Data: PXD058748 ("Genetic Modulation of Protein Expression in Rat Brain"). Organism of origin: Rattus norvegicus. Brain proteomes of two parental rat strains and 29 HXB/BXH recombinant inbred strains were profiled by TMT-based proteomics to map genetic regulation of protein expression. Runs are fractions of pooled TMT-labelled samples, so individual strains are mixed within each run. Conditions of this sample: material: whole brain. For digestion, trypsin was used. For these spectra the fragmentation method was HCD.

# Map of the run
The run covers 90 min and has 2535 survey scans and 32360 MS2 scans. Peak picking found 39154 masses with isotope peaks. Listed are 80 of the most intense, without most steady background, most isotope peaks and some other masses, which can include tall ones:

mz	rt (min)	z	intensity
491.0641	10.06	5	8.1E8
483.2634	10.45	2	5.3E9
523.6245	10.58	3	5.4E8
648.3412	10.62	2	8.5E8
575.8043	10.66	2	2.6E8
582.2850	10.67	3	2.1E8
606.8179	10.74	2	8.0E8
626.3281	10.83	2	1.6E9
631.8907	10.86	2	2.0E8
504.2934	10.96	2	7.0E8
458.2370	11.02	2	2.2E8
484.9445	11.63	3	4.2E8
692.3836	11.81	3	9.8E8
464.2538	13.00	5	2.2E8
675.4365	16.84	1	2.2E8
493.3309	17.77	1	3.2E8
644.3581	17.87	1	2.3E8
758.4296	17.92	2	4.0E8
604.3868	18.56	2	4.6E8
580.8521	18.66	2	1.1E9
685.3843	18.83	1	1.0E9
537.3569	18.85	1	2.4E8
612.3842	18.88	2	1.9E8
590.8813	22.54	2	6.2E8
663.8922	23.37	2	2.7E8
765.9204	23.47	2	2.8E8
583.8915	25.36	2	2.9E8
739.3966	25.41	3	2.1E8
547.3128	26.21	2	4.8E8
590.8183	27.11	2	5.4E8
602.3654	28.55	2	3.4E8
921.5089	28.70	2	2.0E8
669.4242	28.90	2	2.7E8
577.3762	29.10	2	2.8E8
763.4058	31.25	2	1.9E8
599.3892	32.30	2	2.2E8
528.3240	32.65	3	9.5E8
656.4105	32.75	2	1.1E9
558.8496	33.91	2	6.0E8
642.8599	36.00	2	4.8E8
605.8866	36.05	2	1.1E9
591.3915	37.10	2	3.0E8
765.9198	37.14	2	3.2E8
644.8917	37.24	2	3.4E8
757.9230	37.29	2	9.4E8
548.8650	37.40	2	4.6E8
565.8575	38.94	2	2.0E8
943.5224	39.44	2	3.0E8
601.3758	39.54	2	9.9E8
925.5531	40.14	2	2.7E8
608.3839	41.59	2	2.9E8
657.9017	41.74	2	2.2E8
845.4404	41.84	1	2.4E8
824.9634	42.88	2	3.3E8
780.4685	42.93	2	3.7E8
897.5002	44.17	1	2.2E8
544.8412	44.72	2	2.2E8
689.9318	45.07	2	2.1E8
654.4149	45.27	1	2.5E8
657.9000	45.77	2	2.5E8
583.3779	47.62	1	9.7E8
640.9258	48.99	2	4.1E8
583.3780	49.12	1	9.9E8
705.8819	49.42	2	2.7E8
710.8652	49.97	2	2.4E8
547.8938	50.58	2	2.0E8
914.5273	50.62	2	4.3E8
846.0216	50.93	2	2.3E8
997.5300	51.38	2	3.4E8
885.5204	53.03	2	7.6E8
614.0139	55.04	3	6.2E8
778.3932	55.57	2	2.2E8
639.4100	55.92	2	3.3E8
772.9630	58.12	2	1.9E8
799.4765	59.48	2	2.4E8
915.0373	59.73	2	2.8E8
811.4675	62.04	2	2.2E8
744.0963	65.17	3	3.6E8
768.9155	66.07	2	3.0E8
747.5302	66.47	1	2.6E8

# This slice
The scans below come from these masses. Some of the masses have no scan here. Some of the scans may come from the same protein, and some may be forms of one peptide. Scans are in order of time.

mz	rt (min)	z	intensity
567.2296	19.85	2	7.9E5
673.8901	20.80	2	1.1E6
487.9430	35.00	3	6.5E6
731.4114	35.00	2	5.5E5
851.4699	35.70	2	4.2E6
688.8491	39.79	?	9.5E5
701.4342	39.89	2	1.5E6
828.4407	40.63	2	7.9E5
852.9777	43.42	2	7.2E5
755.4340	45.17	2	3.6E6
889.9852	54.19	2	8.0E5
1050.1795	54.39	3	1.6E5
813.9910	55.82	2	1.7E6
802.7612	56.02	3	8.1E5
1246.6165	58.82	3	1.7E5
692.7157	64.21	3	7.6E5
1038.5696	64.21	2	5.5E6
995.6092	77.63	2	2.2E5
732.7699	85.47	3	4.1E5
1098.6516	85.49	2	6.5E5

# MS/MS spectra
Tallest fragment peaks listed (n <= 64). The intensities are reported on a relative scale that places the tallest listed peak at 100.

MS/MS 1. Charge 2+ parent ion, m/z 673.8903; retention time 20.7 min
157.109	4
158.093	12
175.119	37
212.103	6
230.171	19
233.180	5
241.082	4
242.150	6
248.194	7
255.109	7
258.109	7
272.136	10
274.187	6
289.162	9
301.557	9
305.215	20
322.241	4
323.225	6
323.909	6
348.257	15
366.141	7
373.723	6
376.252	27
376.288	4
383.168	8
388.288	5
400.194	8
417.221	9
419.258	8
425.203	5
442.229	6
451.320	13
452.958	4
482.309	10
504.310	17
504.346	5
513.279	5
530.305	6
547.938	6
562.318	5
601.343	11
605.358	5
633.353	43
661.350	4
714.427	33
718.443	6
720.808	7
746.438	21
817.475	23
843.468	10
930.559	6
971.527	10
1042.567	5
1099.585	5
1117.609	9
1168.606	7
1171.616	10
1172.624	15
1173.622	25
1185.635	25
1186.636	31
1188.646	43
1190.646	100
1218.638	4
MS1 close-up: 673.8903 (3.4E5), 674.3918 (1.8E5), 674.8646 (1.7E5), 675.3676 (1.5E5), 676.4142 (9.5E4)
Candidate: [+304.2071]-AQEIALQNR (0.99)
Protein: Methylcrotonoyl-CoA carboxylase beta chain, mitochondrial (Mccc2, Q5XIT9)
Matched peaks:
157.109	4 "y1-H2O"
158.093	12 "y1-NH3"
175.119	37 "y1"
212.103	6 "unknown"
230.171	19 "unknown"
233.180	5 "unknown"
241.082	4 "unknown"
242.150	6 "unknown"
248.194	7 "unknown"
255.109	7 "unknown"
258.109	7 "unknown"
272.136	10 "y2-NH3"
274.187	6 "unknown"
289.162	9 "y2"
301.557	9 "unknown"
305.215	20 "tag ion"
322.241	4 "unknown"
323.225	6 "unknown"
323.909	6 "unknown"
348.257	15 "a1"
366.141	7 "unknown"
373.723	6 "unknown"
376.252	27 "b1"
376.288	4 "unknown"
383.168	8 "unknown"
388.288	5 "unknown"
400.194	8 "y3-NH3"
417.221	9 "y3"
419.258	8 "unknown"
425.203	5 "unknown"
442.229	6 "QEIA internal"
451.320	13 "unknown"
452.958	4 "unknown"
482.309	10 "unknown"
504.310	17 "b2"
504.346	5 "unknown"
513.279	5 "y4-NH3"
530.305	6 "y4"
547.938	6 "unknown"
562.318	5 "unknown"
601.343	11 "y5"
605.358	5 "a3"
633.353	43 "b3"
661.350	4 "unknown"
714.427	33 "y6"
718.443	6 "a4"
720.808	7 "unknown"
746.438	21 "b4"
817.475	23 "b5"
843.468	10 "y7"
930.559	6 "b6"
971.527	10 "y8"
1042.567	5 "unknown"
1099.585	5 "unknown"
1117.609	9 "unknown"
1168.606	7 "unknown"
1171.616	10 "unknown"
1172.624	15 "unknown"
1173.622	25 "unknown"
1185.635	25 "unknown"
1186.636	31 "unknown"
1188.646	43 "unknown"
1190.646	100 "unknown"
1218.638	4 "unknown"

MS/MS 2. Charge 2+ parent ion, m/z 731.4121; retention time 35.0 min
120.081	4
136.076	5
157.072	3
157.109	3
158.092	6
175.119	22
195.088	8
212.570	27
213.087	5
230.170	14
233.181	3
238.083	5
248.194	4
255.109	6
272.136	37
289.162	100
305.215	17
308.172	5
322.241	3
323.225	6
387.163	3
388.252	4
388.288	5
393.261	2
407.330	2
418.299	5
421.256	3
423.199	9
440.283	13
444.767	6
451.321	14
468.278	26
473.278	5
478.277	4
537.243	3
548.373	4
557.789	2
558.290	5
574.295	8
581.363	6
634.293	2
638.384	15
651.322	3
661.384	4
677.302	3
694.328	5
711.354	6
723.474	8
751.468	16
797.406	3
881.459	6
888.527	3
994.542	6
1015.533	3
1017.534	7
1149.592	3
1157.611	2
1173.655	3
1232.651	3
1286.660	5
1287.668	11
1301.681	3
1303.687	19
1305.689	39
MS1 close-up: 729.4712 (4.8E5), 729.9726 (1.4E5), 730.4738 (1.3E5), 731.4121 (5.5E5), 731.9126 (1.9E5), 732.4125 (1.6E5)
Candidate: [+304.2071]-YLGLHGLDNR (0.99)
Protein: A-type potassium channel modulatory protein DPP6 (Dpp6, P46101)
Matched peaks:
120.081	4 "unknown"
136.076	5 "imm Y"
157.072	3 "unknown"
157.109	3 "y1-H2O"
158.092	6 "y1-NH3"
175.119	22 "y1"
195.088	8 "HG internal"
212.570	27 "unknown"
213.087	5 "unknown"
230.170	14 "unknown"
233.181	3 "unknown"
238.083	5 "unknown"
248.194	4 "unknown"
255.109	6 "unknown"
272.136	37 "y2-NH3"
289.162	100 "y2"
305.215	17 "tag ion"
308.172	5 "GLH internal"
322.241	3 "unknown"
323.225	6 "unknown"
387.163	3 "y3-NH3"
388.252	4 "unknown"
388.288	5 "unknown"
393.261	2 "unknown"
407.330	2 "unknown"
418.299	5 "unknown"
421.256	3 "LGLH internal"
423.199	9 "HGLD internal"
440.283	13 "a1"
444.767	6 "b5²⁺"
451.321	14 "unknown"
468.278	26 "b1"
473.278	5 "b6²⁺"
478.277	4 "unknown"
537.243	3 "unknown"
548.373	4 "unknown"
557.789	2 "unknown"
558.290	5 "unknown"
574.295	8 "y5"
581.363	6 "b2"
634.293	2 "unknown"
638.384	15 "b3"
651.322	3 "unknown"
661.384	4 "unknown"
677.302	3 "unknown"
694.328	5 "y6-NH3"
711.354	6 "y6"
723.474	8 "a4"
751.468	16 "b4"
797.406	3 "unknown"
881.459	6 "y8"
888.527	3 "b5"
994.542	6 "y9"
1015.533	3 "unknown"
1017.534	7 "unknown"
1149.592	3 "unknown"
1157.611	2 "unknown"
1173.655	3 "b8"
1232.651	3 "unknown"
1286.660	5 "unknown"
1287.668	11 "unknown"
1301.681	3 "unknown"
1303.687	19 "unknown"
1305.689	39 "unknown"

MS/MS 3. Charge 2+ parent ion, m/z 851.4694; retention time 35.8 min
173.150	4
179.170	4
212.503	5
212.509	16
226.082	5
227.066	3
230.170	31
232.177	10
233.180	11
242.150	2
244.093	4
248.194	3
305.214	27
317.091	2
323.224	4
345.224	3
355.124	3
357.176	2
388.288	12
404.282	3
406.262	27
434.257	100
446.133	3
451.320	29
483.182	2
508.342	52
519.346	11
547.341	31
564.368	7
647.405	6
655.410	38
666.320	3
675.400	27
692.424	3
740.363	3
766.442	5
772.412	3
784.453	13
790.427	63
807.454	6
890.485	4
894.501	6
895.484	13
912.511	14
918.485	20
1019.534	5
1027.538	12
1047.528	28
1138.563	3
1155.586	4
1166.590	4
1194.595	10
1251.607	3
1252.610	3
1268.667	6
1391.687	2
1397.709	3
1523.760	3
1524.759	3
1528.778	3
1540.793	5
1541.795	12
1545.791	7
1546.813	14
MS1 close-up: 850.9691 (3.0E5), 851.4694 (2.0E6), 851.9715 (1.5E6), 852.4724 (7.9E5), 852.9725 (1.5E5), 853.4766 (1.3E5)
Candidate: [+304.2071]-ELQDQEFGK[+304.2071] (0.99)
Protein: Tankyrase 1 binding protein 1 (Tnks1bp1, D3ZF26)
Matched peaks:
173.150	4 "unknown"
179.170	4 "unknown"
212.503	5 "unknown"
212.509	16 "unknown"
226.082	5 "unknown"
227.066	3 "unknown"
230.170	31 "unknown"
232.177	10 "unknown"
233.180	11 "unknown"
242.150	2 "LQ internal"
244.093	4 "QD internal"
248.194	3 "unknown"
305.214	27 "tag ion"
317.091	2 "unknown"
323.224	4 "unknown"
345.224	3 "unknown"
355.124	3 "unknown"
357.176	2 "LQD internal"
388.288	12 "unknown"
404.282	3 "unknown"
406.262	27 "a1"
434.257	100 "b1"
446.133	3 "unknown"
451.320	29 "y1"
483.182	2 "unknown"
508.342	52 "y2"
519.346	11 "a2"
547.341	31 "b2"
564.368	7 "unknown"
647.405	6 "a3"
655.410	38 "y3"
666.320	3 "unknown"
675.400	27 "b3"
692.424	3 "unknown"
740.363	3 "unknown"
766.442	5 "y4-H2O"
772.412	3 "b4-H2O"
784.453	13 "y4"
790.427	63 "b4"
807.454	6 "unknown"
890.485	4 "a5"
894.501	6 "y5-H2O"
895.484	13 "y5-NH3"
912.511	14 "y5"
918.485	20 "b5"
1019.534	5 "a6"
1027.538	12 "y6"
1047.528	28 "b6"
1138.563	3 "y7-NH3"
1155.586	4 "unknown"
1166.590	4 "unknown"
1194.595	10 "b7"
1251.607	3 "b8"
1252.610	3 "b8 iso1"
1268.667	6 "unknown"
1391.687	2 "unknown"
1397.709	3 "unknown"
1523.760	3 "unknown"
1524.759	3 "unknown"
1528.778	3 "unknown"
1540.793	5 "unknown"
1541.795	12 "unknown"
1545.791	7 "unknown"
1546.813	14 "unknown"

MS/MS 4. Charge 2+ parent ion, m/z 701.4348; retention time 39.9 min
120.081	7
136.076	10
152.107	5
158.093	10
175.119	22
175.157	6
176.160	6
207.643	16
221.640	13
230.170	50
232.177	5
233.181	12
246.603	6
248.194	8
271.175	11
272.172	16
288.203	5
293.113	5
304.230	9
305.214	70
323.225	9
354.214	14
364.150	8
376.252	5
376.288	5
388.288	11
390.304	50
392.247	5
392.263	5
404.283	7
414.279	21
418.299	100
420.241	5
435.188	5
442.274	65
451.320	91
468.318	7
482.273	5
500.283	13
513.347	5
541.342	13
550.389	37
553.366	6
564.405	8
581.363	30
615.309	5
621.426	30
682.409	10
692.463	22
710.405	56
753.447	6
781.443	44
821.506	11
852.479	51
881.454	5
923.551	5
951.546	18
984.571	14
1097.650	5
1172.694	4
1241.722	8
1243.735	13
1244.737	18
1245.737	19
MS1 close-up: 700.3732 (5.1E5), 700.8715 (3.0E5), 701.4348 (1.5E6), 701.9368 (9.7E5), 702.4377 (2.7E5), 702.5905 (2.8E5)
Candidate: [+304.2071]-LYEAAVK[+304.2071] (0.90)
Protein: N-alpha-acetyltransferase 25, NatB auxiliary subunit (Naa25, Q6QI44)
Matched peaks:
120.081	7 "unknown"
136.076	10 "imm Y"
152.107	5 "unknown"
158.093	10 "unknown"
175.119	22 "unknown"
175.157	6 "unknown"
176.160	6 "unknown"
207.643	16 "unknown"
221.640	13 "unknown"
230.170	50 "unknown"
232.177	5 "unknown"
233.181	12 "unknown"
246.603	6 "unknown"
248.194	8 "unknown"
271.175	11 "unknown"
272.172	16 "unknown"
288.203	5 "unknown"
293.113	5 "YE internal"
304.230	9 "unknown"
305.214	70 "tag ion"
323.225	9 "unknown"
354.214	14 "unknown"
364.150	8 "YEA internal"
376.252	5 "unknown"
376.288	5 "unknown"
388.288	11 "unknown"
390.304	50 "a1"
392.247	5 "unknown"
392.263	5 "unknown"
404.283	7 "unknown"
414.279	21 "unknown"
418.299	100 "b1"
420.241	5 "unknown"
435.188	5 "YEAA internal"
442.274	65 "unknown"
451.320	91 "y1"
468.318	7 "unknown"
482.273	5 "unknown"
500.283	13 "unknown"
513.347	5 "unknown"
541.342	13 "unknown"
550.389	37 "y2"
553.366	6 "a2"
564.405	8 "unknown"
581.363	30 "b2"
615.309	5 "unknown"
621.426	30 "y3"
682.409	10 "a3"
692.463	22 "y4"
710.405	56 "b3"
753.447	6 "a4"
781.443	44 "b4"
821.506	11 "y5"
852.479	51 "b5"
881.454	5 "unknown"
923.551	5 "a6"
951.546	18 "b6"
984.571	14 "y6"
1097.650	5 "unknown"
1172.694	4 "unknown"
1241.722	8 "unknown"
1243.735	13 "unknown"
1244.737	18 "unknown"
1245.737	19 "unknown"

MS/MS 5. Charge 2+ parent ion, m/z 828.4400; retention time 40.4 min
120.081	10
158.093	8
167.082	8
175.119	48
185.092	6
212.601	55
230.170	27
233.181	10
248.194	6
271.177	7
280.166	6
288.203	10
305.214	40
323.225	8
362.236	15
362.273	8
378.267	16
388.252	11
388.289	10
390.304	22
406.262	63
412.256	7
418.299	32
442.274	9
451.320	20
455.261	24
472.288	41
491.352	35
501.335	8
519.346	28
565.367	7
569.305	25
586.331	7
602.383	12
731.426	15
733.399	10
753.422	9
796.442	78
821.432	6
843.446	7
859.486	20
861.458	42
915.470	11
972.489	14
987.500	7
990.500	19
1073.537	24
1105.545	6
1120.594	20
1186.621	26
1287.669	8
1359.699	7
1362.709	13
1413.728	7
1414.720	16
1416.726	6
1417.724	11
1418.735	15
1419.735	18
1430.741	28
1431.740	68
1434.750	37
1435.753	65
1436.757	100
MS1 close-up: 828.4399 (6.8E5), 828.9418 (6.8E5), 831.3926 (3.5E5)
Candidate: [+304.2071]-TIM[+15.9949]EQFNPSLR (0.99)
Protein: BAR/IMD domain-containing adapter protein 2 (Baiap2, Q6GMN2)
Matched peaks:
120.081	10 "imm F"
158.093	8 "y1-NH3"
167.082	8 "unknown"
175.119	48 "y1"
185.092	6 "unknown"
212.601	55 "unknown"
230.170	27 "unknown"
233.181	10 "unknown"
248.194	6 "unknown"
271.177	7 "y2-NH3"
280.166	6 "unknown"
288.203	10 "y2"
305.214	40 "tag ion"
323.225	8 "unknown"
362.236	15 "unknown"
362.273	8 "unknown"
378.267	16 "a1"
388.252	11 "unknown"
388.289	10 "unknown"
390.304	22 "unknown"
406.262	63 "b1"
412.256	7 "unknown"
418.299	32 "unknown"
442.274	9 "unknown"
451.320	20 "unknown"
455.261	24 "y4-NH3"
472.288	41 "y4"
491.352	35 "a2"
501.335	8 "b2-H2O"
519.346	28 "b2"
565.367	7 "unknown"
569.305	25 "y5-NH3"
586.331	7 "y5"
602.383	12 "b3-CH4SO"
731.426	15 "b4-CH4SO"
733.399	10 "y6"
753.422	9 "unknown"
796.442	78 "precursor-CH4SO²⁺"
821.432	6 "unknown"
843.446	7 "y7-H2O"
859.486	20 "b5-CH4SO"
861.458	42 "y7"
915.470	11 "unknown"
972.489	14 "y8-H2O"
987.500	7 "unknown"
990.500	19 "y8"
1073.537	24 "y9-CH4SO"
1105.545	6 "unknown"
1120.594	20 "b7-CH4SO"
1186.621	26 "y10-CH4SO"
1287.669	8 "unknown"
1359.699	7 "unknown"
1362.709	13 "unknown"
1413.728	7 "unknown"
1414.720	16 "unknown"
1416.726	6 "unknown"
1417.724	11 "unknown"
1418.735	15 "unknown"
1419.735	18 "unknown"
1430.741	28 "unknown"
1431.740	68 "unknown"
1434.750	37 "unknown"
1435.753	65 "unknown"
1436.757	100 "unknown"

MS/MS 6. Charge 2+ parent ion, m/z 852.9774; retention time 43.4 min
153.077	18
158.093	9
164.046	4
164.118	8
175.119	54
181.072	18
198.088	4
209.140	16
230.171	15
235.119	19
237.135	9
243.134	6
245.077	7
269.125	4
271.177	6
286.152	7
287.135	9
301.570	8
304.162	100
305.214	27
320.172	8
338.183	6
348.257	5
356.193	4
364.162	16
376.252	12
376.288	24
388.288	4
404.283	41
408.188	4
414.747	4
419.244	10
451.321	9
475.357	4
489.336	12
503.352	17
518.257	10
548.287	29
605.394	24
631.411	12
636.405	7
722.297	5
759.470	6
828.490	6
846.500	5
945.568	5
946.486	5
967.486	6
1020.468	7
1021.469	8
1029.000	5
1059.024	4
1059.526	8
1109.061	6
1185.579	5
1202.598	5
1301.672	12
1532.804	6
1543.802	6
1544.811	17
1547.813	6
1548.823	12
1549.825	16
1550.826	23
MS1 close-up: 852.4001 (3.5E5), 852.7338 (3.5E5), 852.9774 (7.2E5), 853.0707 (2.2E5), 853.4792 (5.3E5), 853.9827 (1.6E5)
Candidate: [+304.2071]-VVQQSVLEVDER (0.99)
Protein: Protein Z-dependent protease inhibitor (Serpina10, Q62975)
Matched peaks:
153.077	18 "unknown"
158.093	9 "y1-NH3"
164.046	4 "unknown"
164.118	8 "unknown"
175.119	54 "y1"
181.072	18 "unknown"
198.088	4 "unknown"
209.140	16 "unknown"
230.171	15 "unknown"
235.119	19 "unknown"
237.135	9 "unknown"
243.134	6 "LE internal"
245.077	7 "DE internal"
269.125	4 "unknown"
271.177	6 "unknown"
286.152	7 "y2-H2O"
287.135	9 "y2-NH3"
301.570	8 "unknown"
304.162	100 "y2"
305.214	27 "tag ion"
320.172	8 "unknown"
338.183	6 "unknown"
348.257	5 "unknown"
356.193	4 "VQQ internal"
364.162	16 "unknown"
376.252	12 "unknown"
376.288	24 "a1"
388.288	4 "unknown"
404.283	41 "b1"
408.188	4 "unknown"
414.747	4 "unknown"
419.244	10 "unknown"
451.321	9 "unknown"
475.357	4 "a2"
489.336	12 "unknown"
503.352	17 "b2"
518.257	10 "y4"
548.287	29 "unknown"
605.394	24 "unknown"
631.411	12 "b3"
636.405	7 "unknown"
722.297	5 "unknown"
759.470	6 "b4"
828.490	6 "b5-H2O"
846.500	5 "b5"
945.568	5 "b6"
946.486	5 "y8"
967.486	6 "unknown"
1020.468	7 "unknown"
1021.469	8 "unknown"
1029.000	5 "unknown"
1059.024	4 "unknown"
1059.526	8 "unknown"
1109.061	6 "unknown"
1185.579	5 "y10-NH3"
1202.598	5 "y10"
1301.672	12 "y11"
1532.804	6 "unknown"
1543.802	6 "unknown"
1544.811	17 "unknown"
1547.813	6 "unknown"
1548.823	12 "unknown"
1549.825	16 "unknown"
1550.826	23 "unknown"

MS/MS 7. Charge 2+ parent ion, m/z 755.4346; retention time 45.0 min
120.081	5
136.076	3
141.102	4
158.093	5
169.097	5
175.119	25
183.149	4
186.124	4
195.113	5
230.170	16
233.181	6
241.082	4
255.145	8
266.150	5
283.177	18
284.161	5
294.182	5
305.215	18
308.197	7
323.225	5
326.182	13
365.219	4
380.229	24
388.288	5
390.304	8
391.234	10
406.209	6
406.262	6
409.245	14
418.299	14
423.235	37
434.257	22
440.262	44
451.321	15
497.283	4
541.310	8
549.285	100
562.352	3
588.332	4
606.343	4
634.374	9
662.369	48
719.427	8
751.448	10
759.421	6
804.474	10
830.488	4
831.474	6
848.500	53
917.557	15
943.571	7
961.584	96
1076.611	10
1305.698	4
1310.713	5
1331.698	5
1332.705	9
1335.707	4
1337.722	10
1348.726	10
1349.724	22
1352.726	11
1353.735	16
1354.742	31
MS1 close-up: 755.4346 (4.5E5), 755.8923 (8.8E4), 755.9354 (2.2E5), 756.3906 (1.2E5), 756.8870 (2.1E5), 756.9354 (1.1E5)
Candidate: [+304.2071]-EDLPPLTPPAR (0.99)
Protein: Tankyrase 1 binding protein 1 (Tnks1bp1, D3ZF26)
Matched peaks:
120.081	5 "unknown"
136.076	3 "unknown"
141.102	4 "PA-CO internal"
158.093	5 "y1-NH3"
169.097	5 "PA internal"
175.119	25 "y1"
183.149	4 "unknown"
186.124	4 "unknown"
195.113	5 "PP internal"
230.170	16 "unknown"
233.181	6 "unknown"
241.082	4 "unknown"
255.145	8 "unknown"
266.150	5 "PPA internal"
283.177	18 "unknown"
284.161	5 "unknown"
294.182	5 "unknown"
305.215	18 "tag ion"
308.197	7 "LPP internal"
323.225	5 "unknown"
326.182	13 "y3-NH3"
365.219	4 "unknown"
380.229	24 "unknown"
388.288	5 "unknown"
390.304	8 "unknown"
391.234	10 "unknown"
406.209	6 "unknown"
406.262	6 "a1"
409.245	14 "PPLT internal"
418.299	14 "unknown"
423.235	37 "y4-NH3"
434.257	22 "b1"
440.262	44 "y4"
451.321	15 "unknown"
497.283	4 "unknown"
541.310	8 "y5"
549.285	100 "b2"
562.352	3 "unknown"
588.332	4 "unknown"
606.343	4 "unknown"
634.374	9 "a3"
662.369	48 "b3"
719.427	8 "unknown"
751.448	10 "y7"
759.421	6 "b4"
804.474	10 "unknown"
830.488	4 "y8-H2O"
831.474	6 "y8-NH3"
848.500	53 "y8"
917.557	15 "unknown"
943.571	7 "y9-H2O"
961.584	96 "y9"
1076.611	10 "y10"
1305.698	4 "unknown"
1310.713	5 "unknown"
1331.698	5 "unknown"
1332.705	9 "unknown"
1335.707	4 "unknown"
1337.722	10 "unknown"
1348.726	10 "unknown"
1349.724	22 "unknown"
1352.726	11 "unknown"
1353.735	16 "unknown"
1354.742	31 "unknown"

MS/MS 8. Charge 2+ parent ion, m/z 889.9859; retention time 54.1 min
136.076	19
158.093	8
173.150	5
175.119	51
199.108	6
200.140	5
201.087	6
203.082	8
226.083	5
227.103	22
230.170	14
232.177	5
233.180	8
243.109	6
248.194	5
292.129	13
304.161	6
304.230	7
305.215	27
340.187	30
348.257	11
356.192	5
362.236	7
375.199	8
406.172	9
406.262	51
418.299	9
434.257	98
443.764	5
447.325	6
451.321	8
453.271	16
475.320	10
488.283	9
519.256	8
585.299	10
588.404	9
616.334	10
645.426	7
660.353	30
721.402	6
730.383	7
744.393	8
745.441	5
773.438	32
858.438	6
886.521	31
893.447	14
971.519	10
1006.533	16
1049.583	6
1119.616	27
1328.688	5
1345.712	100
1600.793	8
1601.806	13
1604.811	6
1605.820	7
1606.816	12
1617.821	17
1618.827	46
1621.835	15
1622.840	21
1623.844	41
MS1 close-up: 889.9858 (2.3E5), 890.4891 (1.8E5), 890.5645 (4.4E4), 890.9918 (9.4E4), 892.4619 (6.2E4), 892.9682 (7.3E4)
Candidate: [+304.2071]-EPELLYQNIAER (0.99)
Protein: SLIT and NTRK-like family, member 2 (Slitrk2, D3ZK41)
Matched peaks:
136.076	19 "imm Y"
158.093	8 "y1-NH3"
173.150	5 "unknown"
175.119	51 "y1"
199.108	6 "PE-CO internal"
200.140	5 "unknown"
201.087	6 "AE internal"
203.082	8 "unknown"
226.083	5 "unknown"
227.103	22 "PE internal"
230.170	14 "unknown"
232.177	5 "unknown"
233.180	8 "unknown"
243.109	6 "QN internal"
248.194	5 "unknown"
292.129	13 "YQ internal"
304.161	6 "y2"
304.230	7 "unknown"
305.215	27 "tag ion"
340.187	30 "PEL internal"
348.257	11 "unknown"
356.192	5 "QNI internal"
362.236	7 "unknown"
375.199	8 "y3"
406.172	9 "YQN internal"
406.262	51 "a1"
418.299	9 "unknown"
434.257	98 "b1"
443.764	5 "unknown"
447.325	6 "unknown"
451.321	8 "unknown"
453.271	16 "PELL internal"
475.320	10 "unknown"
488.283	9 "y4"
519.256	8 "LYQN internal"
585.299	10 "y5-NH3"
588.404	9 "unknown"
616.334	10 "PELLY internal"
645.426	7 "unknown"
660.353	30 "b3"
721.402	6 "unknown"
730.383	7 "y6"
744.393	8 "PELLYQ internal"
745.441	5 "a4"
773.438	32 "b4"
858.438	6 "unknown"
886.521	31 "b5"
893.447	14 "y7"
971.519	10 "unknown"
1006.533	16 "y8"
1049.583	6 "b6"
1119.616	27 "y9"
1328.688	5 "y11-NH3"
1345.712	100 "y11"
1600.793	8 "unknown"
1601.806	13 "unknown"
1604.811	6 "unknown"
1605.820	7 "unknown"
1606.816	12 "unknown"
1617.821	17 "unknown"
1618.827	46 "unknown"
1621.835	15 "unknown"
1622.840	21 "unknown"
1623.844	41 "unknown"

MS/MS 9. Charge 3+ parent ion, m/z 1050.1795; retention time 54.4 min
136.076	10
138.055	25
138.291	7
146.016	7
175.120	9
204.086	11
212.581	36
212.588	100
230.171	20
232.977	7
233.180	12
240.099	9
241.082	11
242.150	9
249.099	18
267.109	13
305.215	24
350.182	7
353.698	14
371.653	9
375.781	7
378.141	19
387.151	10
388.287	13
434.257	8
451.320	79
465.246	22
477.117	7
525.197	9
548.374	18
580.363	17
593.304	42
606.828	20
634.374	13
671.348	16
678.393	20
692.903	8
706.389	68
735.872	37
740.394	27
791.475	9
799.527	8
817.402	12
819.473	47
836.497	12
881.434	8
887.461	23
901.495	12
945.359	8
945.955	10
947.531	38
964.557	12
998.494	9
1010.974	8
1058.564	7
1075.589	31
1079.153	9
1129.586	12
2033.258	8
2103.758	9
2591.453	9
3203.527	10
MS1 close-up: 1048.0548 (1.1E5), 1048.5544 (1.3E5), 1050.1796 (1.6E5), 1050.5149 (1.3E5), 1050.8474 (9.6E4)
Candidate: [+304.2071]-C[+57.0215]QLLQQHEEYQEELEFC[+57.0215]EK[+304.2071] (0.99)
Protein: Hsp70-binding protein 1 (Hspbp1, Q6IMX7)
Matched peaks:
136.076	10 "imm Y"
138.055	25 "unknown"
138.291	7 "unknown"
146.016	7 "unknown"
175.120	9 "unknown"
204.086	11 "unknown"
212.581	36 "unknown"
212.588	100 "unknown"
230.171	20 "unknown"
232.977	7 "unknown"
233.180	12 "unknown"
240.099	9 "unknown"
241.082	11 "unknown"
242.150	9 "QL internal"
249.099	18 "HE-H2O internal"
267.109	13 "HE internal"
305.215	24 "tag ion"
350.182	7 "unknown"
353.698	14 "unknown"
371.653	9 "unknown"
375.781	7 "unknown"
378.141	19 "unknown"
387.151	10 "QEE internal"
388.287	13 "unknown"
434.257	8 "unknown"
451.320	79 "y1"
465.246	22 "b1"
477.117	7 "unknown"
525.197	9 "unknown"
548.374	18 "unknown"
580.363	17 "y2"
593.304	42 "b2"
606.828	20 "b7²⁺"
634.374	13 "unknown"
671.348	16 "b8²⁺"
678.393	20 "a3"
692.903	8 "unknown"
706.389	68 "b3"
735.872	37 "b9²⁺"
740.394	27 "y3"
791.475	9 "a4"
799.527	8 "unknown"
817.402	12 "b10²⁺"
819.473	47 "b4"
836.497	12 "unknown"
881.434	8 "b11²⁺"
887.461	23 "y4"
901.495	12 "unknown"
945.359	8 "unknown"
945.955	10 "b12²⁺"
947.531	38 "b5"
964.557	12 "unknown"
998.494	9 "y5-H2O"
1010.974	8 "unknown"
1058.564	7 "b6-NH3"
1075.589	31 "b6"
1079.153	9 "unknown"
1129.586	12 "y6"
2033.258	8 "unknown"
2103.758	9 "unknown"
2591.453	9 "unknown"
3203.527	10 "unknown"

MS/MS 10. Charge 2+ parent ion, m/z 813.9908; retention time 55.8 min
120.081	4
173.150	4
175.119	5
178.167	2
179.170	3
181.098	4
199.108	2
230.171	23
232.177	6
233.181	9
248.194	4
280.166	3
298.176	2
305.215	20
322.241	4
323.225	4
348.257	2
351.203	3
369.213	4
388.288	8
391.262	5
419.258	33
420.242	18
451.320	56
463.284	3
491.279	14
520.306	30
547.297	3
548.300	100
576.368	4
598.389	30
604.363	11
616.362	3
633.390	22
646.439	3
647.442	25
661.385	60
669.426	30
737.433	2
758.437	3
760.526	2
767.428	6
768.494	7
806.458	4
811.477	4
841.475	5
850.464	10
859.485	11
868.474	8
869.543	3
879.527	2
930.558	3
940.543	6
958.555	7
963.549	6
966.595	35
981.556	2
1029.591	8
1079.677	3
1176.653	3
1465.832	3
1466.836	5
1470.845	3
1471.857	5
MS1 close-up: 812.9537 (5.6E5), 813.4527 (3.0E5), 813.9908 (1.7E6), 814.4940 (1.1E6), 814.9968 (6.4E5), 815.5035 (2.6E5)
Candidate: [+304.2071]-NELPTVAFK[+304.2071] (0.99)
Protein: G protein nucleolar 3 like (Gnl3l, D3ZMZ9)
Matched peaks:
120.081	4 "imm F"
173.150	4 "unknown"
175.119	5 "unknown"
178.167	2 "unknown"
179.170	3 "unknown"
181.098	4 "PT-H2O internal"
199.108	2 "PT internal"
230.171	23 "unknown"
232.177	6 "unknown"
233.181	9 "unknown"
248.194	4 "unknown"
280.166	3 "PTV-H2O internal"
298.176	2 "PTV internal"
305.215	20 "tag ion"
322.241	4 "unknown"
323.225	4 "unknown"
348.257	2 "unknown"
351.203	3 "unknown"
369.213	4 "PTVA internal"
388.288	8 "unknown"
391.262	5 "a1"
419.258	33 "b1"
420.242	18 "unknown"
451.320	56 "y1"
463.284	3 "unknown"
491.279	14 "unknown"
520.306	30 "a2"
547.297	3 "unknown"
548.300	100 "b2"
576.368	4 "unknown"
598.389	30 "y2"
604.363	11 "unknown"
616.362	3 "unknown"
633.390	22 "a3"
646.439	3 "unknown"
647.442	25 "unknown"
661.385	60 "b3"
669.426	30 "y3"
737.433	2 "unknown"
758.437	3 "b4"
760.526	2 "unknown"
767.428	6 "unknown"
768.494	7 "y4"
806.458	4 "unknown"
811.477	4 "unknown"
841.475	5 "b5-H2O"
850.464	10 "unknown"
859.485	11 "b5"
868.474	8 "unknown"
869.543	3 "y5"
879.527	2 "unknown"
930.558	3 "a6"
940.543	6 "b6-H2O"
958.555	7 "b6"
963.549	6 "unknown"
966.595	35 "y6"
981.556	2 "unknown"
1029.591	8 "b7"
1079.677	3 "y7"
1176.653	3 "b8"
1465.832	3 "unknown"
1466.836	5 "unknown"
1470.845	3 "unknown"
1471.857	5 "unknown"

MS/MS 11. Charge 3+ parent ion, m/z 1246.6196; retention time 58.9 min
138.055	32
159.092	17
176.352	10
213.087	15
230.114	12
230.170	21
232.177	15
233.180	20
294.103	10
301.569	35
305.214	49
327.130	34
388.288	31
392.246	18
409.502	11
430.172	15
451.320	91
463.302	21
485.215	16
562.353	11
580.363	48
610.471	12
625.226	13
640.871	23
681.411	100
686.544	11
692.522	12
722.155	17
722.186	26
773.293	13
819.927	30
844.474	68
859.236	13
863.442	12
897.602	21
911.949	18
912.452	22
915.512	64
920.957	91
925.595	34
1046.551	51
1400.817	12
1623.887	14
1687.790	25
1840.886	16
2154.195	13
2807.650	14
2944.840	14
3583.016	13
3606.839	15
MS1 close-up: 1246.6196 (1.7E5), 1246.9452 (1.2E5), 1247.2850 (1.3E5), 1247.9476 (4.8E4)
Candidate: [+304.2071]-STK[+304.2071]PEENEDSDPLPDNWEMAYTEK[+304.2071] (0.99)
Protein: Membrane-associated guanylate kinase, WW and PDZ domain-containing protein 2 (Magi2, O88382)
Matched peaks:
138.055	32 "unknown"
159.092	17 "imm W"
176.352	10 "unknown"
213.087	15 "DP internal"
230.114	12 "unknown"
230.170	21 "unknown"
232.177	15 "unknown"
233.180	20 "unknown"
294.103	10 "unknown"
301.569	35 "unknown"
305.214	49 "tag ion"
327.130	34 "PDN internal"
388.288	31 "unknown"
392.246	18 "b1"
409.502	11 "unknown"
430.172	15 "NWE internal"
451.320	91 "y1"
463.302	21 "b3²⁺"
485.215	16 "unknown"
562.353	11 "y2-H2O"
580.363	48 "y2"
610.471	12 "unknown"
625.226	13 "unknown"
640.871	23 "b6²⁺"
681.411	100 "y3"
686.544	11 "unknown"
692.522	12 "unknown"
722.155	17 "unknown"
722.186	26 "unknown"
773.293	13 "PDNWEM internal"
819.927	30 "b9²⁺"
844.474	68 "y4"
859.236	13 "unknown"
863.442	12 "b10²⁺"
897.602	21 "a3"
911.949	18 "b11-H2O²⁺"
912.452	22 "b11-NH3²⁺"
915.512	64 "y5"
920.957	91 "b11²⁺"
925.595	34 "b3"
1046.551	51 "y6"
1400.817	12 "unknown"
1623.887	14 "unknown"
1687.790	25 "y11"
1840.886	16 "unknown"
2154.195	13 "unknown"
2807.650	14 "unknown"
2944.840	14 "unknown"
3583.016	13 "unknown"
3606.839	15 "unknown"

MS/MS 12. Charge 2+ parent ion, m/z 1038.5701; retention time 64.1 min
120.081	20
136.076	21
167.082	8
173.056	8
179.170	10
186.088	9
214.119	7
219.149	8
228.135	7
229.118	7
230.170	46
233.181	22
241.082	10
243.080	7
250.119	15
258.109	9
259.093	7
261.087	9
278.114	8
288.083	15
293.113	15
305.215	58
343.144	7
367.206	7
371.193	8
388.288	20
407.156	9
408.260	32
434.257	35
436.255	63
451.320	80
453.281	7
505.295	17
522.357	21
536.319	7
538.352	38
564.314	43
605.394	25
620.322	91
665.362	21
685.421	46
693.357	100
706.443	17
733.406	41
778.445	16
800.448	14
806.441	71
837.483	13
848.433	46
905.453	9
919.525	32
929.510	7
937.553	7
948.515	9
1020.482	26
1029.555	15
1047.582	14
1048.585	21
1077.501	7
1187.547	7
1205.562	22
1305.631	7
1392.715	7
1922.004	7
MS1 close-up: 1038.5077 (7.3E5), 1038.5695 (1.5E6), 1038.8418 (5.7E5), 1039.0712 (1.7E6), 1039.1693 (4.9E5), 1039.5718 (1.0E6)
Candidate: [+304.2071]-MQELLQTQDFSK[+304.2071] (0.99)
Protein: EH domain-containing protein 1 (Ehd1, Q641Z6)
Matched peaks:
120.081	20 "imm F"
136.076	21 "unknown"
167.082	8 "unknown"
173.056	8 "unknown"
179.170	10 "unknown"
186.088	9 "unknown"
214.119	7 "unknown"
219.149	8 "unknown"
228.135	7 "unknown"
229.118	7 "unknown"
230.170	46 "unknown"
233.181	22 "unknown"
241.082	10 "unknown"
243.080	7 "unknown"
250.119	15 "unknown"
258.109	9 "QE internal"
259.093	7 "unknown"
261.087	9 "unknown"
278.114	8 "unknown"
288.083	15 "unknown"
293.113	15 "unknown"
305.215	58 "tag ion"
343.144	7 "unknown"
367.206	7 "unknown"
371.193	8 "QEL internal"
388.288	20 "unknown"
407.156	9 "unknown"
408.260	32 "a1"
434.257	35 "unknown"
436.255	63 "b1"
451.320	80 "y1"
453.281	7 "unknown"
505.295	17 "unknown"
522.357	21 "unknown"
536.319	7 "a2"
538.352	38 "y2"
564.314	43 "b2"
605.394	25 "unknown"
620.322	91 "unknown"
665.362	21 "a3"
685.421	46 "y3"
693.357	100 "b3"
706.443	17 "unknown"
733.406	41 "unknown"
778.445	16 "a4"
800.448	14 "y4"
806.441	71 "b4"
837.483	13 "unknown"
848.433	46 "unknown"
905.453	9 "unknown"
919.525	32 "b5"
929.510	7 "unknown"
937.553	7 "unknown"
948.515	9 "unknown"
1020.482	26 "unknown"
1029.555	15 "y6"
1047.582	14 "b6"
1048.585	21 "unknown"
1077.501	7 "unknown"
1187.547	7 "unknown"
1205.562	22 "unknown"
1305.631	7 "unknown"
1392.715	7 "unknown"
1922.004	7 "unknown"

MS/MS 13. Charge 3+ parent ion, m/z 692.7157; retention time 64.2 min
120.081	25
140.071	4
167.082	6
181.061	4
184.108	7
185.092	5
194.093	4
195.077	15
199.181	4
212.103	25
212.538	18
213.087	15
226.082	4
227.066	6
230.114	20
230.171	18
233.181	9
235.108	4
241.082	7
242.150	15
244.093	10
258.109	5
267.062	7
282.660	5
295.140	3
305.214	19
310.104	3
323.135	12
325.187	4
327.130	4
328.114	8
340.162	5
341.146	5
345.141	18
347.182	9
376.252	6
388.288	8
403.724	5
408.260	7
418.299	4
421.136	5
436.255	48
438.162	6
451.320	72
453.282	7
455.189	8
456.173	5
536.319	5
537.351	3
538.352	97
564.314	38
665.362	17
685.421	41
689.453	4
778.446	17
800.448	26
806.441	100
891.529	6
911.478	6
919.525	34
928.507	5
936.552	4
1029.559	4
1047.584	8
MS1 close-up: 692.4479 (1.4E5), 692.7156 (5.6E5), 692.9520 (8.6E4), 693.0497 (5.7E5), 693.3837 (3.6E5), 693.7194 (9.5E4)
The same neutral mass as scan 12, in a different charge state and at about the same time. Recurring here: scan 12's b4, b5, b6, y1, y2, y3, y4 and y6.
Candidate: [+304.2071]-MQELLQTQDFSK[+304.2071] (0.99)
Protein: EH domain-containing protein 1 (Ehd1, Q641Z6)
Matched peaks:
120.081	25 "imm F"
140.071	4 "unknown"
167.082	6 "unknown"
181.061	4 "unknown"
184.108	7 "unknown"
185.092	5 "unknown"
194.093	4 "unknown"
195.077	15 "unknown"
199.181	4 "unknown"
212.103	25 "QT-H2O internal"
212.538	18 "unknown"
213.087	15 "unknown"
226.082	4 "unknown"
227.066	6 "unknown"
230.114	20 "QT internal"
230.171	18 "unknown"
233.181	9 "unknown"
235.108	4 "FS internal"
241.082	7 "unknown"
242.150	15 "LQ internal"
244.093	10 "QD internal"
258.109	5 "QE internal"
267.062	7 "unknown"
282.660	5 "unknown"
295.140	3 "unknown"
305.214	19 "tag ion"
310.104	3 "unknown"
323.135	12 "unknown"
325.187	4 "unknown"
327.130	4 "TQD-H2O internal"
328.114	8 "unknown"
340.162	5 "unknown"
341.146	5 "unknown"
345.141	18 "TQD internal"
347.182	9 "unknown"
376.252	6 "unknown"
388.288	8 "unknown"
403.724	5 "unknown"
408.260	7 "a1"
418.299	4 "unknown"
421.136	5 "unknown"
436.255	48 "b1"
438.162	6 "unknown"
451.320	72 "y1"
453.282	7 "unknown"
455.189	8 "unknown"
456.173	5 "unknown"
536.319	5 "a2"
537.351	3 "unknown"
538.352	97 "y2"
564.314	38 "b2"
665.362	17 "a3"
685.421	41 "y3"
689.453	4 "unknown"
778.446	17 "a4"
800.448	26 "y4"
806.441	100 "b4"
891.529	6 "a5"
911.478	6 "y5-NH3"
919.525	34 "b5"
928.507	5 "y5"
936.552	4 "unknown"
1029.559	4 "y6"
1047.584	8 "b6"

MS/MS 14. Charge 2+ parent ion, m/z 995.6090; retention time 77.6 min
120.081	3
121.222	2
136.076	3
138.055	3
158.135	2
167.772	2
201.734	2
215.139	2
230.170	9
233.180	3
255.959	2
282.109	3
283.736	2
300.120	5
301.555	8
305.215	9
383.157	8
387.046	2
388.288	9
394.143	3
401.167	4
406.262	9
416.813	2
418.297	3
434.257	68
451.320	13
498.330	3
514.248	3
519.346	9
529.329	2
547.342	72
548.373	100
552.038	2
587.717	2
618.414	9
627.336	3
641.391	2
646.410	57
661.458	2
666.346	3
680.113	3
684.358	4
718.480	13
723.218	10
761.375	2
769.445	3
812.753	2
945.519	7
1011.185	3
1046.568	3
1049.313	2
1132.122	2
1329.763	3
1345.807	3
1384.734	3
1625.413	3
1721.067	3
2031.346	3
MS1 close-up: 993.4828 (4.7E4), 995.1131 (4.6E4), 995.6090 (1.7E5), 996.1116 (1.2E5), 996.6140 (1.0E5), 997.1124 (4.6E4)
Candidate: [+304.2071]-ELVPSDTLLGLPK[+304.2071] (0.99)
Protein: Rho guanine nucleotide exchange factor 1 (Arhgef1, Q9Z1I6)
Matched peaks:
120.081	3 "unknown"
121.222	2 "unknown"
136.076	3 "unknown"
138.055	3 "unknown"
158.135	2 "unknown"
167.772	2 "unknown"
201.734	2 "unknown"
215.139	2 "TL internal"
230.170	9 "unknown"
233.180	3 "unknown"
255.959	2 "unknown"
282.109	3 "PSD-H2O internal"
283.736	2 "unknown"
300.120	5 "PSD internal"
301.555	8 "unknown"
305.215	9 "tag ion"
383.157	8 "unknown"
387.046	2 "unknown"
388.288	9 "unknown"
394.143	3 "unknown"
401.167	4 "PSDT internal"
406.262	9 "a1"
416.813	2 "unknown"
418.297	3 "unknown"
434.257	68 "b1"
451.320	13 "y1"
498.330	3 "unknown"
514.248	3 "PSDTL internal"
519.346	9 "a2"
529.329	2 "b2-H2O"
547.342	72 "b2"
548.373	100 "y2"
552.038	2 "unknown"
587.717	2 "unknown"
618.414	9 "a3"
627.336	3 "PSDTLL internal"
641.391	2 "unknown"
646.410	57 "b3"
661.458	2 "y3"
666.346	3 "unknown"
680.113	3 "unknown"
684.358	4 "unknown"
718.480	13 "y4"
723.218	10 "unknown"
761.375	2 "unknown"
769.445	3 "unknown"
812.753	2 "unknown"
945.519	7 "b6"
1011.185	3 "unknown"
1046.568	3 "b7"
1049.313	2 "unknown"
1132.122	2 "unknown"
1329.763	3 "b10"
1345.807	3 "unknown"
1384.734	3 "unknown"
1625.413	3 "unknown"
1721.067	3 "unknown"
2031.346	3 "unknown"

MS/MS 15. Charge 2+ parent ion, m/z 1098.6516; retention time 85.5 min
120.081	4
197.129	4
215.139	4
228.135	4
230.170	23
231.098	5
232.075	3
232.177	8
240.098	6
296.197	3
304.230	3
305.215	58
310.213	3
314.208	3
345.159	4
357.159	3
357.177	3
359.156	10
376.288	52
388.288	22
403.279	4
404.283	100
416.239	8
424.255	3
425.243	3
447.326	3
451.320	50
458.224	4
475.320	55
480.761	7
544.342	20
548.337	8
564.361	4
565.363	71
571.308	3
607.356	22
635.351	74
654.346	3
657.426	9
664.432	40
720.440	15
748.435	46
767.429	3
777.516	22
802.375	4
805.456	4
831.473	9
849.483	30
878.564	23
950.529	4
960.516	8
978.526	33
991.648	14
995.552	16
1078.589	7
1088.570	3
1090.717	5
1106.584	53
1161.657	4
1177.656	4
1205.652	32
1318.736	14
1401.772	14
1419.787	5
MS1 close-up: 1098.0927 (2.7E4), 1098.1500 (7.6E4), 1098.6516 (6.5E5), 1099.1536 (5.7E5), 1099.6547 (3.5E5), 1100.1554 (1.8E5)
Candidate: [+304.2071]-VAC[+57.0215]ITEQVLTLVNK[+304.2071] (0.99)
Protein: Dolichyl-diphosphooligosaccharide--protein glycosyltransferase subunit 1 (Rpn1, P07153)
Matched peaks:
120.081	4 "unknown"
197.129	4 "IT-H2O internal"
215.139	4 "IT internal"
228.135	4 "QV internal"
230.170	23 "unknown"
231.098	5 "TE internal"
232.075	3 "AC[+57.0215] internal"
232.177	8 "unknown"
240.098	6 "unknown"
296.197	3 "VLT-H2O internal"
304.230	3 "unknown"
305.215	58 "tag ion"
310.213	3 "unknown"
314.208	3 "VLT internal"
345.159	4 "AC[+57.0215]I internal"
357.159	3 "unknown"
357.177	3 "EQV internal"
359.156	10 "TEQ internal"
376.288	52 "a1"
388.288	22 "unknown"
403.279	4 "unknown"
404.283	100 "b1"
416.239	8 "unknown"
424.255	3 "unknown"
425.243	3 "unknown"
447.326	3 "a2"
451.320	50 "y1"
458.224	4 "TEQV internal"
475.320	55 "b2"
480.761	7 "unknown"
544.342	20 "unknown"
548.337	8 "y2-NH3"
564.361	4 "unknown"
565.363	71 "y2"
571.308	3 "unknown"
607.356	22 "a3"
635.351	74 "b3"
654.346	3 "unknown"
657.426	9 "unknown"
664.432	40 "y3"
720.440	15 "a4"
748.435	46 "b4"
767.429	3 "unknown"
777.516	22 "y4"
802.375	4 "unknown"
805.456	4 "unknown"
831.473	9 "b5-H2O"
849.483	30 "b5"
878.564	23 "y5"
950.529	4 "a6"
960.516	8 "b6-H2O"
978.526	33 "b6"
991.648	14 "y6"
995.552	16 "unknown"
1078.589	7 "a7"
1088.570	3 "b7-H2O"
1090.717	5 "y7"
1106.584	53 "b7"
1161.657	4 "unknown"
1177.656	4 "a8"
1205.652	32 "b8"
1318.736	14 "b9"
1401.772	14 "b10-H2O"
1419.787	5 "b10"

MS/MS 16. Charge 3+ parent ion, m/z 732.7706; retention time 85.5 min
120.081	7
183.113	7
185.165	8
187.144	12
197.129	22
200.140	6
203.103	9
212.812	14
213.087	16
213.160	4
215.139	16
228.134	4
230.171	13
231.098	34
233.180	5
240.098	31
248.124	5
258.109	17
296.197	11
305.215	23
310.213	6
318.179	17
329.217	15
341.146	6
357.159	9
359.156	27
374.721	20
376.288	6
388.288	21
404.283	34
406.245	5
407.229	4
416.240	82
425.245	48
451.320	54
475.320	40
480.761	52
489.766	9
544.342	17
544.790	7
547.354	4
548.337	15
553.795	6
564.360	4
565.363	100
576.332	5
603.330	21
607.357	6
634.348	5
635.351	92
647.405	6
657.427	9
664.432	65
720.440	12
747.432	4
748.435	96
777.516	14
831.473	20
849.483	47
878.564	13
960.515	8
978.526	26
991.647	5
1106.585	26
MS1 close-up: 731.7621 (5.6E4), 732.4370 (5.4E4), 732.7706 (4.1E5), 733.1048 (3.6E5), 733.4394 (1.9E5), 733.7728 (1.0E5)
Same neutral mass as scan 15, at another charge and at about the same time. The peaks in common include that scan's b6, b7, y1, y2, y3, y4, y5 and y6.
Candidate: [+304.2071]-VAC[+57.0215]ITEQVLTLVNK[+304.2071] (0.99)
Protein: Dolichyl-diphosphooligosaccharide--protein glycosyltransferase subunit 1 (Rpn1, P07153)
Matched peaks:
120.081	7 "unknown"
183.113	7 "unknown"
185.165	8 "VL-CO internal"
187.144	12 "IT-CO internal"
197.129	22 "IT-H2O internal"
200.140	6 "QV-CO internal"
203.103	9 "TE-CO internal"
212.812	14 "unknown"
213.087	16 "TE-H2O internal"
213.160	4 "VL internal"
215.139	16 "IT internal"
228.134	4 "QV internal"
230.171	13 "unknown"
231.098	34 "TE internal"
233.180	5 "unknown"
240.098	31 "EQ-H2O internal"
248.124	5 "unknown"
258.109	17 "EQ internal"
296.197	11 "unknown"
305.215	23 "tag ion"
310.213	6 "unknown"
318.179	17 "unknown"
329.217	15 "unknown"
341.146	6 "TEQ-H2O internal"
357.159	9 "unknown"
359.156	27 "TEQ internal"
374.721	20 "unknown"
376.288	6 "a1"
388.288	21 "unknown"
404.283	34 "b1"
406.245	5 "unknown"
407.229	4 "unknown"
416.240	82 "unknown"
425.245	48 "unknown"
451.320	54 "y1"
475.320	40 "b2"
480.761	52 "unknown"
489.766	9 "unknown"
544.342	17 "unknown"
544.790	7 "unknown"
547.354	4 "y2-H2O"
548.337	15 "y2-NH3"
553.795	6 "unknown"
564.360	4 "unknown"
565.363	100 "y2"
576.332	5 "unknown"
603.330	21 "unknown"
607.357	6 "a3"
634.348	5 "unknown"
635.351	92 "b3"
647.405	6 "y3-NH3"
657.427	9 "unknown"
664.432	65 "y3"
720.440	12 "a4"
747.432	4 "unknown"
748.435	96 "b4"
777.516	14 "y4"
831.473	20 "b5-H2O"
849.483	47 "b5"
878.564	13 "y5"
960.515	8 "b6-H2O"
978.526	26 "b6"
991.647	5 "y6"
1106.585	26 "b7"

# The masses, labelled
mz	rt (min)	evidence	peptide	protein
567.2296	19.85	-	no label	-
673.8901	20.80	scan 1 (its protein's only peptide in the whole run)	[+304.2071]-AQEIALQNR	Mccc2 (rests on one peptide)
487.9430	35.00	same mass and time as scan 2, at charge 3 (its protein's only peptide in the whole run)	[+304.2071]-YLGLHGLDNR	Dpp6 (rests on one peptide)
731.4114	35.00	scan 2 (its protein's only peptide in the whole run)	[+304.2071]-YLGLHGLDNR	Dpp6 (rests on one peptide)
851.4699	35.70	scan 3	[+304.2071]-ELQDQEFGK[+304.2071]	Tnks1bp1
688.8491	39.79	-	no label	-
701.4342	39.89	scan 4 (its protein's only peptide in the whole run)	[+304.2071]-LYEAAVK[+304.2071]	Naa25 (rests on one peptide)
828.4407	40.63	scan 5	[+304.2071]-TIM[+15.9949]EQFNPSLR	Baiap2
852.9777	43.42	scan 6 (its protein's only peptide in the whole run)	[+304.2071]-VVQQSVLEVDER	Serpina10 (rests on one peptide)
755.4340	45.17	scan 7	[+304.2071]-EDLPPLTPPAR	Tnks1bp1
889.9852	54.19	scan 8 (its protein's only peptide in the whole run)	[+304.2071]-EPELLYQNIAER	Slitrk2 (rests on one peptide)
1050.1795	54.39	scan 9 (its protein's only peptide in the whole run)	[+304.2071]-C[+57.0215]QLLQQHEEYQEELEFC[+57.0215]EK[+304.2071]	Hspbp1 (rests on one peptide)
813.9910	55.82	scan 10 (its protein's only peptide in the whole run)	[+304.2071]-NELPTVAFK[+304.2071]	Gnl3l (rests on one peptide)
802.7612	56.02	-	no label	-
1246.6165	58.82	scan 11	[+304.2071]-STK[+304.2071]PEENEDSDPLPDNWEMAYTEK[+304.2071]	Magi2
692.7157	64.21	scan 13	[+304.2071]-MQELLQTQDFSK[+304.2071]	Ehd1
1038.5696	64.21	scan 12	[+304.2071]-MQELLQTQDFSK[+304.2071]	Ehd1
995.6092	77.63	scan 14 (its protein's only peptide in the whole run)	[+304.2071]-ELVPSDTLLGLPK[+304.2071]	Arhgef1 (rests on one peptide)
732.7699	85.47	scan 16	[+304.2071]-VAC[+57.0215]ITEQVLTLVNK[+304.2071]	Rpn1
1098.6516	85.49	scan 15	[+304.2071]-VAC[+57.0215]ITEQVLTLVNK[+304.2071]	Rpn1

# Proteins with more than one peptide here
- Scans 3 and 7: 2 peptides of Tankyrase 1 binding protein 1 (Tnks1bp1, D3ZF26). These scans cover residues 120-130 and 851-859 of its 1705 residues.